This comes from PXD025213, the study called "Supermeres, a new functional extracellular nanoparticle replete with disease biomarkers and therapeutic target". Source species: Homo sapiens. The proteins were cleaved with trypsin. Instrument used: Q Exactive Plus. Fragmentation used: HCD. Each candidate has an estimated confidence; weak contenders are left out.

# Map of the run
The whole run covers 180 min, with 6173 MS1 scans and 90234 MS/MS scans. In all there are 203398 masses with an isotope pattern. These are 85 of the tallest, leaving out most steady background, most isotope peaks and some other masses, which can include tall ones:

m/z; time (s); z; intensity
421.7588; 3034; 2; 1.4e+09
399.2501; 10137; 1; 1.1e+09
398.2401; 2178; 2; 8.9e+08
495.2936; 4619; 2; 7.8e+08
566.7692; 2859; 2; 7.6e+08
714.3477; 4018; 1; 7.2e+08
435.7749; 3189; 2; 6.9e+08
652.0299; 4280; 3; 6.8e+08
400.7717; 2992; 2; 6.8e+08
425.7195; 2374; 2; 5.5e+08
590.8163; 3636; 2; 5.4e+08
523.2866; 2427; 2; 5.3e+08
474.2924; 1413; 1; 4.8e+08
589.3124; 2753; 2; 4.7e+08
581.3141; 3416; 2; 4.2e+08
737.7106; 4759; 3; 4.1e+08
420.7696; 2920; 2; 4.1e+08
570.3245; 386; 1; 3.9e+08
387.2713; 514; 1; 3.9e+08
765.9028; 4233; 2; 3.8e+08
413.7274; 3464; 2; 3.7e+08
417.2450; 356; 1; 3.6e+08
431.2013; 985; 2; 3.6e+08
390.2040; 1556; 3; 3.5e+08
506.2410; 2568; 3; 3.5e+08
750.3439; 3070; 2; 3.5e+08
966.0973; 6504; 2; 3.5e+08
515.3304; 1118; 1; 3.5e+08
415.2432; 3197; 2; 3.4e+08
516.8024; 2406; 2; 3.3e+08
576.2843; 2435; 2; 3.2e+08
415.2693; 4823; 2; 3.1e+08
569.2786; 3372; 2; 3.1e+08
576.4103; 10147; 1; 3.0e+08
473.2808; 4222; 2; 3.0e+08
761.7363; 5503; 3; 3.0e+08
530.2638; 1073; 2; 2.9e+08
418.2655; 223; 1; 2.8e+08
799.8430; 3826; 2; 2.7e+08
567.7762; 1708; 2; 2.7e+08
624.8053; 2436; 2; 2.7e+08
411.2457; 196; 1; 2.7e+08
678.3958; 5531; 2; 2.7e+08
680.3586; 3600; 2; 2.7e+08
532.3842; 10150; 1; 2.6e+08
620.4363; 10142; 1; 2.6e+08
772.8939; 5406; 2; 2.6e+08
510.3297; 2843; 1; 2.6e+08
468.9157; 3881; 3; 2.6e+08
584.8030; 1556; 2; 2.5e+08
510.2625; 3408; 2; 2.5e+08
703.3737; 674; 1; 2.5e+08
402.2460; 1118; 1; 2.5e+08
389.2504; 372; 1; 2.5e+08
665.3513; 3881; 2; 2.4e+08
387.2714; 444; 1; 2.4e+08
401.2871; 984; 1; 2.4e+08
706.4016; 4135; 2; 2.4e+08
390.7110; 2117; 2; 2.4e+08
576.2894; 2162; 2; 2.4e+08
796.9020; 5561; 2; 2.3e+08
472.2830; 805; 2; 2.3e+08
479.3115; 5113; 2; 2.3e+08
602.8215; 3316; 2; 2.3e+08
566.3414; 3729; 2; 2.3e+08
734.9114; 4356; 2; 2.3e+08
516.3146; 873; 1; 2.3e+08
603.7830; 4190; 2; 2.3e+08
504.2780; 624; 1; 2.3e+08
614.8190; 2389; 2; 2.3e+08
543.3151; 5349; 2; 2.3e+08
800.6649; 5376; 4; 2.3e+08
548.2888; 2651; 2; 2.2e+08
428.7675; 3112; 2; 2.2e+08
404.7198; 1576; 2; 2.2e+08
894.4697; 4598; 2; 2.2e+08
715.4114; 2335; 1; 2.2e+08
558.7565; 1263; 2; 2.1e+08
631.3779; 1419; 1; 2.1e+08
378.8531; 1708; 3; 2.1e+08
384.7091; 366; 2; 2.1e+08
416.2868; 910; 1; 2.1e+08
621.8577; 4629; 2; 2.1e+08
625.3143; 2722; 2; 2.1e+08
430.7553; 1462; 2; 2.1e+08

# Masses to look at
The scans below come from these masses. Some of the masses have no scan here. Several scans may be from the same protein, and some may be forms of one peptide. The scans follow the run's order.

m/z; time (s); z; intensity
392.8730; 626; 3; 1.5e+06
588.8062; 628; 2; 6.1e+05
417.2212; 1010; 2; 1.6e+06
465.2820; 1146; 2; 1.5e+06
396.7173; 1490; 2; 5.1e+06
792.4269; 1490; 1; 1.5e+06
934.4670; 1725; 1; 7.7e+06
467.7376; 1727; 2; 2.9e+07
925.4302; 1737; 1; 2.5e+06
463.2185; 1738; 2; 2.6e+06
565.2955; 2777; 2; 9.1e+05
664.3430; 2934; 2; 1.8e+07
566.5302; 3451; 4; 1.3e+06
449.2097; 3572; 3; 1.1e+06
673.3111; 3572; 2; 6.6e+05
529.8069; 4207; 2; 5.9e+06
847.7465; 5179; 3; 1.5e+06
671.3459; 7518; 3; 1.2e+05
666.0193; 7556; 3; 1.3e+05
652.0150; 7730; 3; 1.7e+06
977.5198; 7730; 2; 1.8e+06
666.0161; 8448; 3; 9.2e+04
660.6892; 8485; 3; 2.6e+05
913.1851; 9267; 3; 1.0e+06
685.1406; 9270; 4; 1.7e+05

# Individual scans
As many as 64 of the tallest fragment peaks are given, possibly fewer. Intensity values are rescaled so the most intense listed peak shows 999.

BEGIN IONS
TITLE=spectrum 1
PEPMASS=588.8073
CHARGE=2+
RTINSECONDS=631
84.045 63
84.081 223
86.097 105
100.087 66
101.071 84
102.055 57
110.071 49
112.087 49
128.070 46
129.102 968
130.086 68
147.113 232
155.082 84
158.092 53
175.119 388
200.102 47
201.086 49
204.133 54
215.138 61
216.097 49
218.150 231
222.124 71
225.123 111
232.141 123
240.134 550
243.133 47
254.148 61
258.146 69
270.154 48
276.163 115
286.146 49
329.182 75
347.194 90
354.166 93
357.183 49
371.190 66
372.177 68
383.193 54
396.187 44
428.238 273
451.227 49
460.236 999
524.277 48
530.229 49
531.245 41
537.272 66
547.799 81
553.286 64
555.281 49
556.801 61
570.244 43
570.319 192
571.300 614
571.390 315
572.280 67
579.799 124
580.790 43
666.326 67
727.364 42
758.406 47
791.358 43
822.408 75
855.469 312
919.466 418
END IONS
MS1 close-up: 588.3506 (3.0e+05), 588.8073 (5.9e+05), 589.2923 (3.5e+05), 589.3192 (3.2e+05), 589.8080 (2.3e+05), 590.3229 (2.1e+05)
Explained peaks: 84.045: E-H2O immonium, 84.081: K-NH3 immonium, 102.055: a1, 112.087: R-NH3 immonium, 129.102: y1-H2O, 130.086: y1-NH3, 147.113: y1, 240.134: b2-H2O, 254.148: internal PGV, 258.146: b2, 383.193: y6²⁺, 428.238: y8-CH4SO²⁺, 451.227: y8-H2O²⁺, 460.236: y8²⁺, 524.277: y9²⁺, 537.272: y4, 579.799: precursor-H2O²⁺, 666.326: y5, 727.364: b7, 822.408: y7, 855.469: y8-CH4SO, 919.466: y8
Candidate: EKPGVESM[Oxidation]RK
Confidence in the match: almost certain

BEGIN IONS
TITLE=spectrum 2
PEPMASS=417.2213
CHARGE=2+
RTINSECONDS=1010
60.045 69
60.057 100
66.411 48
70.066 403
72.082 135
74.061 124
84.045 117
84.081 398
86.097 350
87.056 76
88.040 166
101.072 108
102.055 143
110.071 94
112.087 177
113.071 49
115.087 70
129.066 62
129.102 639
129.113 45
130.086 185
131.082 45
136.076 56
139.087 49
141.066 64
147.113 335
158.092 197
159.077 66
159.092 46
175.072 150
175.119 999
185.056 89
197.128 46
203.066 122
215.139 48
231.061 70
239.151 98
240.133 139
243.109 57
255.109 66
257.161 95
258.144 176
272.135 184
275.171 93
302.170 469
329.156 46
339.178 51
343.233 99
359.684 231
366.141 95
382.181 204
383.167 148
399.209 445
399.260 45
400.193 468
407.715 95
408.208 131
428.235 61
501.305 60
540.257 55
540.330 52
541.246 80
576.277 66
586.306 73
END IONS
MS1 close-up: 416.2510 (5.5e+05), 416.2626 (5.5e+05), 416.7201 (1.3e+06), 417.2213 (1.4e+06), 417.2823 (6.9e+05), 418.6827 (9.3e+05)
Explained peaks: 84.045: b1, 86.097: L/I immonium, 87.056: N immonium, 101.072: Q immonium, 112.087: R-NH3 immonium, 113.071: a2, 129.113: R immonium, 136.076: Y immonium, 141.066: b2, 158.092: y1-NH3, 175.119: y1, 255.109: b3, 366.141: b4-NH3, 383.167: b4, 408.208: precursor-H2O²⁺
Candidate: [Delta:H(2)C(2)]-GGNQYLR
Confidence in the match: about even

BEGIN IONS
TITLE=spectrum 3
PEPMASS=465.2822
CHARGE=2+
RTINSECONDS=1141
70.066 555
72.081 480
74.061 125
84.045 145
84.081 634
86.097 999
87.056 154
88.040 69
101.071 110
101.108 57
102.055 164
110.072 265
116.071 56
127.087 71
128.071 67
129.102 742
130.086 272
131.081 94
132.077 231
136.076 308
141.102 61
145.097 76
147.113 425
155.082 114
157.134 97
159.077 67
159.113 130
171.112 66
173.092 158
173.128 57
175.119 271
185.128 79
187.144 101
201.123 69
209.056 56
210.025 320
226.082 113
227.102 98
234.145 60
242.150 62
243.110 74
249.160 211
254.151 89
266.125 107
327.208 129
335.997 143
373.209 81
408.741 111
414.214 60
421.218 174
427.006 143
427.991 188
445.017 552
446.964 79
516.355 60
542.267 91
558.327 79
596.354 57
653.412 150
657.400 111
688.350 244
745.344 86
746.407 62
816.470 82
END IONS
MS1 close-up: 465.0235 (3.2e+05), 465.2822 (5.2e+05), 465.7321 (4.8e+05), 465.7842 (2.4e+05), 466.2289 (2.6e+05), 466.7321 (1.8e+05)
Explained peaks: 84.045: Q-NH3 immonium, 84.081: K-NH3 immonium, 86.097: L/I immonium, 101.071: Q immonium, 101.108: K immonium, 110.072: H immonium, 129.102: y1-H2O, 130.086: y1-NH3, 136.076: Y immonium, 147.113: y1, 249.160: a2, 327.208: y5²⁺, 408.741: y6²⁺, 414.214: b3, 516.355: y4, 542.267: b4, 653.412: y5, 816.470: y6
Candidate: IYHQLKK
Confidence in the match: almost certain

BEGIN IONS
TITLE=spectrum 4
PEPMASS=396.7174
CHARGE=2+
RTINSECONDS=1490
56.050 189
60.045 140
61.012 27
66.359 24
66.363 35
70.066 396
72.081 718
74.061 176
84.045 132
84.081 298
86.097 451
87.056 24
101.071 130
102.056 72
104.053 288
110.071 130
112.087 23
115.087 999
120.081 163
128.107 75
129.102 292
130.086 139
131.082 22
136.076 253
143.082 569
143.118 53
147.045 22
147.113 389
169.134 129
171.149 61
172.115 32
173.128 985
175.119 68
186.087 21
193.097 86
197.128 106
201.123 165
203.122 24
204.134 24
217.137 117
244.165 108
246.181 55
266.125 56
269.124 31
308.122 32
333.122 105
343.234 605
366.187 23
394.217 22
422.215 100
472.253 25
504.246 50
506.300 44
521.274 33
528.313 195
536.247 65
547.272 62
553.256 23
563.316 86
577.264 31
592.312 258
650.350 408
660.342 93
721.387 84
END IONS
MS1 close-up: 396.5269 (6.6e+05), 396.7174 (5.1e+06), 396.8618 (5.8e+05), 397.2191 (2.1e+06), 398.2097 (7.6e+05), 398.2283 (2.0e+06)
Explained peaks: 60.045: S immonium, 70.066: P immonium, 72.081: V immonium, 84.081: K-NH3 immonium, 115.087: a2, 129.102: y1-H2O, 130.086: y1-NH3, 136.076: Y immonium, 143.082: b2, 147.113: y1, 169.134: internal PV-CO, 197.128: internal PV, 246.181: y2, 269.124: b4-H2O, 308.122: internal SGY, 343.234: y3, 506.300: y4, 563.316: y5, 650.350: y6, 721.387: y7
Candidate: AASGYPVK
Confidence in the match: almost certain

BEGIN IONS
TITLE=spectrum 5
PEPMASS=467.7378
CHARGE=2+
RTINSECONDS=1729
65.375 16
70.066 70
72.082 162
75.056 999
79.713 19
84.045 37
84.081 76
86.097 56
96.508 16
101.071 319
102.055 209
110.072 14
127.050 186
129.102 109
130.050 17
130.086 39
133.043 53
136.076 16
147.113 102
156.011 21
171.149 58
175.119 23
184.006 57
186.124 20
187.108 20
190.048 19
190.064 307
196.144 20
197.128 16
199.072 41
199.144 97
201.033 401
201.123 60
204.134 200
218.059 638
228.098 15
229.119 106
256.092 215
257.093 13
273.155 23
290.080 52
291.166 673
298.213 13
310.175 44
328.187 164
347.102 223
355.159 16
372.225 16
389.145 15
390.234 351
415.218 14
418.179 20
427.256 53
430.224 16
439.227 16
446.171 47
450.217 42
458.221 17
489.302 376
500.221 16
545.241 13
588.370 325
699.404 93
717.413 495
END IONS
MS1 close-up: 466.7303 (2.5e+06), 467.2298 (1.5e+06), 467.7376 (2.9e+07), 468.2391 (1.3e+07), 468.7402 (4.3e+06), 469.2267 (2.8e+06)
Explained peaks: 72.082: V immonium, 84.045: E-H2O immonium, 84.081: K-NH3 immonium, 102.055: E immonium, 129.102: y1-H2O, 130.086: y1-NH3, 133.043: C(cam) immonium, 147.113: y1, 171.149: internal VV-CO, 186.124: y2-H2O, 187.108: y2-NH3, 190.064: a2, 199.144: internal VV, 201.123: internal EV-CO, 204.134: y2, 218.059: b2, 229.119: internal EV, 273.155: y3-H2O, 290.080: internal C[Carbamidomethyl]E, 291.166: y3, 298.213: internal VVV, 310.175: internal EVV-H2O, 328.187: internal EVV, 347.102: b3, 372.225: y4-H2O, 390.234: y4, 427.256: internal EVVV, 430.224: y8-H2O²⁺, 439.227: y8²⁺, 446.171: b4, 489.302: y5, 545.241: b5, 588.370: y6, 699.404: y7-H2O, 717.413: y7
Candidate: GC[Carbamidomethyl]EVVVSGK
Confidence in the match: almost certain

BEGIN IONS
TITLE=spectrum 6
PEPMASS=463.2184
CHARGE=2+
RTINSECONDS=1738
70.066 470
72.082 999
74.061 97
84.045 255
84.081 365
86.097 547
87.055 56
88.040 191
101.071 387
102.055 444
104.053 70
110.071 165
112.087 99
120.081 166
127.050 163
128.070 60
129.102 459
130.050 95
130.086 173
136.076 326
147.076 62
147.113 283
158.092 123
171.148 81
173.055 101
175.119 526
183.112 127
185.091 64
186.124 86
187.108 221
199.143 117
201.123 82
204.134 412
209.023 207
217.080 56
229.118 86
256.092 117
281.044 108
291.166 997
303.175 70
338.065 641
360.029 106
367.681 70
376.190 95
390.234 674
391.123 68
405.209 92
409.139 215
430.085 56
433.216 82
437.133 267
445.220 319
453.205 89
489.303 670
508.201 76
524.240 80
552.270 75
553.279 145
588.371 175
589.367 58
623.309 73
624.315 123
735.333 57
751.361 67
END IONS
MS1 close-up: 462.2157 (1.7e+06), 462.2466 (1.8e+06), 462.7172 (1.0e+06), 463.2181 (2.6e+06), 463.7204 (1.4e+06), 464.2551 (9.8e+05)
Relative to scan 5, the neutral mass is about 9.04 Da lighter. Shared peaks include that scan's y1, y2, y3, y4, y5 and y6. Moved by the same mass: scan 5's b2 to 209.023, b3 to 338.065, b4 to 437.133.
Explained peaks: 72.082: V immonium, 84.045: E-H2O immonium, 84.081: K-NH3 immonium, 102.055: E immonium, 129.102: y1-H2O, 130.086: y1-NH3, 147.113: y1, 171.148: internal VV-CO, 186.124: y2-H2O, 187.108: y2-NH3, 199.143: internal VV, 201.123: internal EV-CO, 204.134: y2, 209.023: b2, 229.118: internal EV, 281.044: internal C[Trioxidation]E, 291.166: y3, 338.065: b3, 390.234: y4, 409.139: a4, 437.133: b4, 489.303: y5, 588.371: y6
Candidate: GC[Trioxidation]EVVVSGK
Confidence in the match: highly likely

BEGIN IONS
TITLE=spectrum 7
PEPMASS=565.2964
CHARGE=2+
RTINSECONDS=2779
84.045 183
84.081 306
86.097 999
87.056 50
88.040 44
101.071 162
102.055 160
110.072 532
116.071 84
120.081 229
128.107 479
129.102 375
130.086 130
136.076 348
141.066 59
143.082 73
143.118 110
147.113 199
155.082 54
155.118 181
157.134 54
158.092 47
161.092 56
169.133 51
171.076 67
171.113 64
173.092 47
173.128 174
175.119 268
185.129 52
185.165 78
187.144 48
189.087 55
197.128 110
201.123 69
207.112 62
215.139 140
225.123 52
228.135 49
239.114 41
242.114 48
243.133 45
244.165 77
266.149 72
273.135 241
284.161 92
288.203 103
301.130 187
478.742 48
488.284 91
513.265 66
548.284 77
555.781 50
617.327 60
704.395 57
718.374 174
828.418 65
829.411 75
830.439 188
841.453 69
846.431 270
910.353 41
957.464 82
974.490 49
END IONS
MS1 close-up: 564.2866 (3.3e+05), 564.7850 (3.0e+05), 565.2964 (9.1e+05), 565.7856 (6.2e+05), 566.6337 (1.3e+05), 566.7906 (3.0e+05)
Explained peaks: 84.045: E-H2O immonium, 86.097: L/I immonium, 101.071: Q immonium, 102.055: E immonium, 128.107: a1, 158.092: y1-NH3, 175.119: y1, 266.149: b2-H2O, 284.161: b2, 288.203: y2, 478.742: y8-H2O²⁺, 488.284: y4, 513.265: b4, 617.327: y5, 718.374: y6, 828.418: y7-H2O, 829.411: y7-NH3, 846.431: y7, 957.464: y8-NH3, 974.490: y8
Candidate: [Acetyl]-LQQTEAELR
Confidence in the match: highly likely

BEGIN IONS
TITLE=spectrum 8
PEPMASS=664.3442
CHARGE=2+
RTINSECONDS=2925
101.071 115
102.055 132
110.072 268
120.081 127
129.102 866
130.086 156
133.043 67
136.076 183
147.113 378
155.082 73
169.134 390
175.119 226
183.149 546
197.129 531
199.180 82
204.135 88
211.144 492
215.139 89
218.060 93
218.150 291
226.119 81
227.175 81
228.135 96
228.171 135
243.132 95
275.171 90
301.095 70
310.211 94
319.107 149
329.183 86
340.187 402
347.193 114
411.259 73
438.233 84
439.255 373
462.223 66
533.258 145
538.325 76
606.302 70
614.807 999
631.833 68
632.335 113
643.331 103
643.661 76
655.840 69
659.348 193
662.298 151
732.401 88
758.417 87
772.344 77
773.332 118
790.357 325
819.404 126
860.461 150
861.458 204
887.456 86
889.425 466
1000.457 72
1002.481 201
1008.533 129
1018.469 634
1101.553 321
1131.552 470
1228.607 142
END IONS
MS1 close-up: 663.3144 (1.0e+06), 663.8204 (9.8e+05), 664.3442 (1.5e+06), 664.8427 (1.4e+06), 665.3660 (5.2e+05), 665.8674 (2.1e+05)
Explained peaks: 101.071: Q immonium, 102.055: E immonium, 129.102: y1-H2O, 130.086: y1-NH3, 147.113: y1, 169.134: a2, 183.149: internal PL-CO, 197.129: b2, 211.144: internal PL, 215.139: internal LE-CO, 218.150: y2, 228.135: internal VQ, 243.132: internal LE, 310.211: b3, 329.183: y3-H2O, 340.187: internal PLE, 347.193: y3, 411.259: a4, 439.255: b4, 462.223: y4, 533.258: y5, 538.325: b5, 614.807: y11²⁺, 662.298: y6, 772.344: y7-H2O, 773.332: y7-NH3, 790.357: y7, 889.425: y8, 1000.457: y9-H2O, 1018.469: y9, 1131.552: y10, 1228.607: y11
Candidate: VPLEVQEADEAK
Confidence in the match: almost certain

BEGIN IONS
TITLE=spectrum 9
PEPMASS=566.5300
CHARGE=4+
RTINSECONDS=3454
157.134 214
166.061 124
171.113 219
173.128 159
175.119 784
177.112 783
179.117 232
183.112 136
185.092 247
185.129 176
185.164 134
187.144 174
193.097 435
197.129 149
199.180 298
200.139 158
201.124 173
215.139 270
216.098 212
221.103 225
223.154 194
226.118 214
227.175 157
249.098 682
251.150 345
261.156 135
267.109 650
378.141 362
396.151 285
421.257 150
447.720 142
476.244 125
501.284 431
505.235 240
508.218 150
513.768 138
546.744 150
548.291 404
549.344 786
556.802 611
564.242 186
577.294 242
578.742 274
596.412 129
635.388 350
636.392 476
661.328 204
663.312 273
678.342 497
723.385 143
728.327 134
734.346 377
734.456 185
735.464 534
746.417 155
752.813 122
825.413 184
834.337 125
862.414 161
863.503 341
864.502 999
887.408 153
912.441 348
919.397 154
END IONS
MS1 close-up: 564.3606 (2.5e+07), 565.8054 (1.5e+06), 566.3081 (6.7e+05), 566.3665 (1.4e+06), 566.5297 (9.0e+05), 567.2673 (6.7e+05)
Explained peaks: 175.119: y1, 183.112: b2-NH3, 200.139: b2, 216.098: y4-NH3²⁺, 505.235: y5, 546.744: y10-CH4SO²⁺, 578.742: y10²⁺, 596.412: b6, 752.813: y13²⁺, 919.397: y16²⁺
Candidate: KAIIGLYNYAHEM[Oxidation]THGASDR
Confidence in the match: highly likely

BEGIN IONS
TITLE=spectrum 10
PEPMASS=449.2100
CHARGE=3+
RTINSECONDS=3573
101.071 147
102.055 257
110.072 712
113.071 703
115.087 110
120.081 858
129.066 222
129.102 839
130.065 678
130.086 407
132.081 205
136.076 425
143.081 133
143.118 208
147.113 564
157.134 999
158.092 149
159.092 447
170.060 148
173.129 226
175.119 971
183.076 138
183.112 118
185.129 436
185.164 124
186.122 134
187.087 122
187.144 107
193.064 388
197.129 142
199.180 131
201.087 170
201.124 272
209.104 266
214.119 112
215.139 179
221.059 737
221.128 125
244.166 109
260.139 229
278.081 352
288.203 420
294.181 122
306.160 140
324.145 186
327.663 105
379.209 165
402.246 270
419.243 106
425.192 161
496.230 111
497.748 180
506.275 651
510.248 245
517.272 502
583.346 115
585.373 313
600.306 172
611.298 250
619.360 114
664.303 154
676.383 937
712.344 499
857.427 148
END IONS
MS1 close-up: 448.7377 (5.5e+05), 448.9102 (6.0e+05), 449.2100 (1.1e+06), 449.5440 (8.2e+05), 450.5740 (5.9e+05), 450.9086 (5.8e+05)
Explained peaks: 110.072: H immonium, 158.092: y1-NH3, 159.092: W immonium, 175.119: y1, 260.139: a2, 288.203: y2, 324.145: y5-NH3²⁺, 402.246: y3, 425.192: b3, 496.230: b4, 517.272: y4, 600.306: y5-CH4SO, 664.303: y5, 857.427: y7-CH4SO
Candidate: TWHAWM[Oxidation]DNIR
Confidence in the match: almost certain

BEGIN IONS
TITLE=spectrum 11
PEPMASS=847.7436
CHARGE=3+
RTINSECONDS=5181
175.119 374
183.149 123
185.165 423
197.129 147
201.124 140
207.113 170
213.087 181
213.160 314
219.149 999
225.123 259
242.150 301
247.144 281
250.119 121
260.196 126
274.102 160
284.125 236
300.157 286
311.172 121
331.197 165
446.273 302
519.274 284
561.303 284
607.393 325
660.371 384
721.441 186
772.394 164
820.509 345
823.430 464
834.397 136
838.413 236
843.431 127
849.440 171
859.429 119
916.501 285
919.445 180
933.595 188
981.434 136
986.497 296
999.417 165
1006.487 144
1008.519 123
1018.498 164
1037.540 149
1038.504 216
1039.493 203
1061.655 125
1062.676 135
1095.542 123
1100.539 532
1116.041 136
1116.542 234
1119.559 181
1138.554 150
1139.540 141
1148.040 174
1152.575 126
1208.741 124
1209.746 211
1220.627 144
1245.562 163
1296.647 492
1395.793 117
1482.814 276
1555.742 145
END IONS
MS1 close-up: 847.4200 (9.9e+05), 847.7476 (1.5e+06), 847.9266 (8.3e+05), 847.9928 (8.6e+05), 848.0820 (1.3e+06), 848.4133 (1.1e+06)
Explained peaks: 175.119: y1, 219.149: a2, 247.144: b2, 311.172: internal PVN, 446.273: y4, 561.303: y5, 660.371: y6, 823.430: y7, 986.497: y8, 1100.539: y9, 1116.041: y20-CH4SO²⁺, 1116.542: y20-CH4SO²⁺ isotope, 1139.540: y20-NH3²⁺, 1148.040: y20²⁺, 1245.562: b11, 1296.647: y11, 1555.742: b14
Candidate: FVDGLM[Oxidation]IH[Carbamidomethyl]SGDPVNYYVDTAVR
Confidence in the match: less likely

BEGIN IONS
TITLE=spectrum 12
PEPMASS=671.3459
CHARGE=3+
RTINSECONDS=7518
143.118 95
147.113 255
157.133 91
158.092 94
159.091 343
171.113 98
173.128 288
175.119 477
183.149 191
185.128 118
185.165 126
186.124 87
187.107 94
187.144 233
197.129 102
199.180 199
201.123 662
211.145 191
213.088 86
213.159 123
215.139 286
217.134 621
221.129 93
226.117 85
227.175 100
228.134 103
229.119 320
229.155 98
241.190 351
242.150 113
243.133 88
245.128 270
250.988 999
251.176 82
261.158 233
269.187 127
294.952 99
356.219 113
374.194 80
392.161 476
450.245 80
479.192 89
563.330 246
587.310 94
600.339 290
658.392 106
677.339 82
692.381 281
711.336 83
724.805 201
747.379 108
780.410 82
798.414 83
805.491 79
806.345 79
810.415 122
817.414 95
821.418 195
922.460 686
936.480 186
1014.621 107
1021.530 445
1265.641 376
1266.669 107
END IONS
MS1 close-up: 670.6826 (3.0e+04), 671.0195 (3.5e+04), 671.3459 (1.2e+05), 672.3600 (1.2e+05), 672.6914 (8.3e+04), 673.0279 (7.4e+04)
Explained peaks: 158.092: y1-NH3, 175.119: y1, 241.190: a2, 251.176: b2-H2O, 269.187: b2, 356.219: b3, 392.161: internal PFM[Oxidation], 450.245: y3, 563.330: y4, 600.339: b5, 692.381: y5, 747.379: b6, 821.418: y6, 922.460: y7, 1021.530: y8, 1265.641: y10
Candidate: [Acetyl]-LLSPFM[Oxidation]PFVTEELFQR
Confidence in the match: more likely than not

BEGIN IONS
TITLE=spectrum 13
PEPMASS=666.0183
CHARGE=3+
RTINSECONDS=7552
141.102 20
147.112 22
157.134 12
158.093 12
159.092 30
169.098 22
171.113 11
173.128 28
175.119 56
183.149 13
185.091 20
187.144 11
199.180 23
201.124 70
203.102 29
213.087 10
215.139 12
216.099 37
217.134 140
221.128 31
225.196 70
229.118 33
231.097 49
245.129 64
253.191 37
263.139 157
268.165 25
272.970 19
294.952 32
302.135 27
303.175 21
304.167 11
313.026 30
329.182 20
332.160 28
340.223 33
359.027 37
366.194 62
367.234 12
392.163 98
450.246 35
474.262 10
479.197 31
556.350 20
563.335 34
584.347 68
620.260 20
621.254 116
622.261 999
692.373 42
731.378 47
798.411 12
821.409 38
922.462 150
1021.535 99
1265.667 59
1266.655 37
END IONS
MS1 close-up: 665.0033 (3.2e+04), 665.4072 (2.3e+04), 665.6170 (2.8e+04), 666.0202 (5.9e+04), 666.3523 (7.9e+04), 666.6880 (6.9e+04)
Explained peaks: 158.093: y1-NH3, 175.119: y1, 225.196: a2, 253.191: b2, 303.175: y2, 332.160: internal SPF, 340.223: b3, 392.163: internal PFM[Oxidation], 450.246: y3, 479.197: internal SPFM[Oxidation], 556.350: a5, 563.335: y4, 584.347: b5, 692.373: y5, 731.378: b6, 821.409: y6, 922.462: y7, 1021.535: y8, 1265.667: y10
Candidate: [Delta:H(2)C(2)]-LLSPFM[Oxidation]PFVTEELFQR
Confidence in the match: highly likely

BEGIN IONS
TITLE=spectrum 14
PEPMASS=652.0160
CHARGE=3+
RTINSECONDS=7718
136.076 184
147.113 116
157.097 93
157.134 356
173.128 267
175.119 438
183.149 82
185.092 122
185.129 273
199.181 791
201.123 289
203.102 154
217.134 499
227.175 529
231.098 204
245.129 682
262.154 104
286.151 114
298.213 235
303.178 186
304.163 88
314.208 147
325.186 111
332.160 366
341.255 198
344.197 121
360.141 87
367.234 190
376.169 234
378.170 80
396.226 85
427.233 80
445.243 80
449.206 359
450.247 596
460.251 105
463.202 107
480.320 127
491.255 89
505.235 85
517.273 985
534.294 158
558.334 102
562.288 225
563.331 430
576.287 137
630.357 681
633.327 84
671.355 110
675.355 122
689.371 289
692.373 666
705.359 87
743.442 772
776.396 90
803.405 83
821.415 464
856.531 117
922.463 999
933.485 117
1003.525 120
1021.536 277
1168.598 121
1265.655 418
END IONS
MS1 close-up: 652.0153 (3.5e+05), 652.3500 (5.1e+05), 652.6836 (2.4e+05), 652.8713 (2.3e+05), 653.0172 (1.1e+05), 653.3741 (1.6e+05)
Against scan 13, the neutral mass is about 42.01 Da lighter. Recurring here: that scan's y2, y3, y4, y5, y6, y7, y8 and y10. Moved by the same mass: that scan's b6 to 689.371.
Explained peaks: 157.097: internal SP-CO, 173.128: internal LS-CO, 175.119: y1, 185.092: internal SP, 199.181: a2, 201.123: internal LS, 203.102: internal TE-CO, 217.134: internal PF-CO, 227.175: b2, 231.098: internal TE, 245.129: internal PF, 286.151: y2-NH3, 303.178: y2, 314.208: b3, 332.160: internal SPF, 344.197: internal PFV, 360.141: internal TEE, 376.169: internal PFM, 445.243: internal LSPF, 450.247: y3, 463.202: internal SPFM, 558.334: b5, 563.331: y4, 576.287: y9-NH3²⁺, 633.327: y10²⁺, 671.355: b6-H2O, 689.371: b6, 692.373: y5, 803.405: y6-H2O, 821.415: y6, 922.463: y7, 933.485: b8, 1003.525: y8-H2O, 1021.536: y8, 1168.598: y9, 1265.655: y10
Candidate: LLSPFMPFVTEELFQR
Confidence in the match: almost certain

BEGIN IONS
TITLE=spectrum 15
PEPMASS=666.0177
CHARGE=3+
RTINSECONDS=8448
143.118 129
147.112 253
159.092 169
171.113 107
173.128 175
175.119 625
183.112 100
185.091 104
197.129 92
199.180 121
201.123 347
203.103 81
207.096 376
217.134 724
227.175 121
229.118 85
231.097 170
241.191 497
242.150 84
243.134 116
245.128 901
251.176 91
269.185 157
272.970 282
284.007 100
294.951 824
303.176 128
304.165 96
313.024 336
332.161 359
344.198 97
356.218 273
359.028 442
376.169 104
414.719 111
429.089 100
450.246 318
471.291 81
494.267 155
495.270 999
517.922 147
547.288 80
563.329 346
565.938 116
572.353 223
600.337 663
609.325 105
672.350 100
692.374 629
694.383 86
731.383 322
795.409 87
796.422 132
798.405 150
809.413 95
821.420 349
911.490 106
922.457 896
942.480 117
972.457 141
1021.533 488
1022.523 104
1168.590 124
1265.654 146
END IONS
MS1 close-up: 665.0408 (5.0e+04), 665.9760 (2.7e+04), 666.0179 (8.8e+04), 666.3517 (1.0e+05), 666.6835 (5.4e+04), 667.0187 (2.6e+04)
Compared with scan 14, the neutral mass is about 42.01 Da heavier. The peaks in common include scan 14's y3, y4, y5, y6, y7, y8, y9 and y10. Moved by the same mass: that scan's b2 to 269.185, b3 to 356.218, b5 to 600.337, b6 to 731.383.
Explained peaks: 175.119: y1, 241.191: a2, 251.176: b2-H2O, 269.185: b2, 303.176: y2, 332.161: internal SPF, 344.198: internal PFV, 356.218: b3, 376.169: internal PFM, 450.246: y3, 563.329: y4, 600.337: b5, 692.374: y5, 731.383: b6, 821.420: y6, 922.457: y7, 1021.533: y8, 1168.590: y9, 1265.654: y10
Candidate: [Acetyl]-LLSPFMPFVTEELFQR
Confidence in the match: more likely than not

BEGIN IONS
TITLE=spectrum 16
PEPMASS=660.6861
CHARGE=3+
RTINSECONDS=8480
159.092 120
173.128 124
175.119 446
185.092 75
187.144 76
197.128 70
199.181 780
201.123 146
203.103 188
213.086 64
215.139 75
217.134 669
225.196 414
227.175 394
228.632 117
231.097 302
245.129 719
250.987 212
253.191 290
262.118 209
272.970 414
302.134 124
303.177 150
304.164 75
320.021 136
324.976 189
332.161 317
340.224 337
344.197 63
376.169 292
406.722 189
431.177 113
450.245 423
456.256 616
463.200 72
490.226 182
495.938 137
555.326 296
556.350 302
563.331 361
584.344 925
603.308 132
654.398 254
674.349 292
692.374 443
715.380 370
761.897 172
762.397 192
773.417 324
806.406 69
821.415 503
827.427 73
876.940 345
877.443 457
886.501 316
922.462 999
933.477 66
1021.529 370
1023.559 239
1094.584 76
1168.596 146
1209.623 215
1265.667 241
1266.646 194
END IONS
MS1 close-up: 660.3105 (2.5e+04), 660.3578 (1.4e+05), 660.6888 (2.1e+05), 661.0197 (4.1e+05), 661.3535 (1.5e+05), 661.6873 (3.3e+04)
Compared with scan 13, the neutral mass is about 16.00 Da lighter. Shared peaks include that scan's y2, y3, y4, y5, y6, y7, y8 and y10. Shifted by that mass: that scan's b6 to 715.380.
Explained peaks: 175.119: y1, 225.196: a2, 253.191: b2, 303.177: y2, 332.161: internal SPF, 340.224: b3, 344.197: internal PFV, 376.169: internal PFM, 450.245: y3, 463.200: internal SPFM, 556.350: a5, 563.331: y4, 584.344: b5, 692.374: y5, 715.380: b6, 821.415: y6, 922.462: y7, 1021.529: y8, 1168.596: y9, 1265.667: y10
Candidate: [Delta:H(2)C(2)]-LLSPFMPFVTEELFQR
Confidence in the match: more likely than not

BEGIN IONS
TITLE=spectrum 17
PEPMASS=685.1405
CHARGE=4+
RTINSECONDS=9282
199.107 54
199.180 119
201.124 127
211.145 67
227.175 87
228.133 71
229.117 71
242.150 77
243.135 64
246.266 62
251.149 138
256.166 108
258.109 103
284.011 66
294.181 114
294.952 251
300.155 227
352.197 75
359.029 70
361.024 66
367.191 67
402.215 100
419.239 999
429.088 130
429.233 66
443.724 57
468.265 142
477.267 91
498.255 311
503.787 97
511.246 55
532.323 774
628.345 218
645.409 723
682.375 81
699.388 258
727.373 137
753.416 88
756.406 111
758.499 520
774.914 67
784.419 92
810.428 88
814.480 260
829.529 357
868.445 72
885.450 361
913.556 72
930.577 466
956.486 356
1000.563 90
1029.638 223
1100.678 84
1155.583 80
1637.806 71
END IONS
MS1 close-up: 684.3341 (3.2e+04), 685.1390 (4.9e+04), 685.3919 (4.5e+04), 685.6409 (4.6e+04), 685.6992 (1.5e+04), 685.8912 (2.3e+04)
Explained peaks: 199.107: internal PT, 199.180: internal LL-CO, 201.124: internal VT, 211.145: internal LP, 227.175: internal LL, 229.117: internal DL, 242.150: internal LAG, 251.149: b2, 256.166: internal LAA, 258.109: internal AGE, 300.155: internal LAD, 352.197: b3, 402.215: y3-NH3, 419.239: y3, 498.255: internal PTLAD, 532.323: y4, 628.345: b5, 645.409: y5, 699.388: b6, 727.373: b14²⁺, 756.406: b7, 758.499: y6, 774.914: b15-H2O²⁺, 810.428: b16-H2O²⁺, 829.529: y7, 885.450: b8, 913.556: y8-NH3, 930.577: y8, 956.486: b9, 1029.638: y9, 1100.678: y10
Candidate: LHTYLAGEAPTLADLAAVTALLLPFR
Confidence in the match: almost certain

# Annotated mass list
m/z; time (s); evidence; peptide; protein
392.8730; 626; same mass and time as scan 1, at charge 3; EKPGVESM[Oxidation]RK; NCKAP1
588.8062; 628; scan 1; EKPGVESM[Oxidation]RK; NCKAP1
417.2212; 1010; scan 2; [Delta:H(2)C(2)]-GGNQYLR (uncertain); MYCBP2, if the peptide is right
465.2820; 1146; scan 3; IYHQLKK; VARS1
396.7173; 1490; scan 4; AASGYPVK; VARS1
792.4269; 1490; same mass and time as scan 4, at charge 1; AASGYPVK; VARS1
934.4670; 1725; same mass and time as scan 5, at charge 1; GC[Carbamidomethyl]EVVVSGK; RPS3
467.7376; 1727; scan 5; GC[Carbamidomethyl]EVVVSGK; RPS3
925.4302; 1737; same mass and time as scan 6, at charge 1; GC[Trioxidation]EVVVSGK; RPS3
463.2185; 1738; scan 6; GC[Trioxidation]EVVVSGK; RPS3
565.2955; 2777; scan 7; [Acetyl]-LQQTEAELR; VARS1
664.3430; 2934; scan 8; VPLEVQEADEAK; VARS1
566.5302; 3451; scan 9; KAIIGLYNYAHEM[Oxidation]THGASDR; NCKAP1
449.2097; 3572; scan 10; TWHAWM[Oxidation]DNIR; VARS1
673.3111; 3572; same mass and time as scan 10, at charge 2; TWHAWM[Oxidation]DNIR; VARS1
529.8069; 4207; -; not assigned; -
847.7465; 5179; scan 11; FVDGLM[Oxidation]IH[Carbamidomethyl]SGDPVNYYVDTAVR (only a guess); RPS3, if the peptide is right
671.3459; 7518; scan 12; [Acetyl]-LLSPFM[Oxidation]PFVTEELFQR (uncertain); VARS1, if the peptide is right
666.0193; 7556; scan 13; [Delta:H(2)C(2)]-LLSPFM[Oxidation]PFVTEELFQR; VARS1
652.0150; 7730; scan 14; LLSPFMPFVTEELFQR; VARS1
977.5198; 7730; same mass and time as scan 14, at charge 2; LLSPFMPFVTEELFQR; VARS1
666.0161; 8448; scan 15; [Acetyl]-LLSPFMPFVTEELFQR (uncertain); VARS1, if the peptide is right
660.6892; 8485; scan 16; [Delta:H(2)C(2)]-LLSPFMPFVTEELFQR (uncertain); VARS1, if the peptide is right
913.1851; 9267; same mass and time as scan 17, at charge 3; LHTYLAGEAPTLADLAAVTALLLPFR; VARS1
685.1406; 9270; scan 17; LHTYLAGEAPTLADLAAVTALLLPFR; VARS1

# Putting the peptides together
- Scans 1 and 9: 2 peptides of Nck-associated protein 1 (NCKAP1, Q9Y2A7). These scans cover residues 154-173 and 658-667 of its 1128 residues.
- Scans 3, 4, 7, 8, 10, 13, 14 and 17: 7 peptides of Valine--tRNA ligase (VARS1, P26640). These scans cover residues 148-173, 427-433, 708-717, 1059-1074 and 1223-1251 of its 1264 residues. Scans 12, 15 and 16 may belong here too.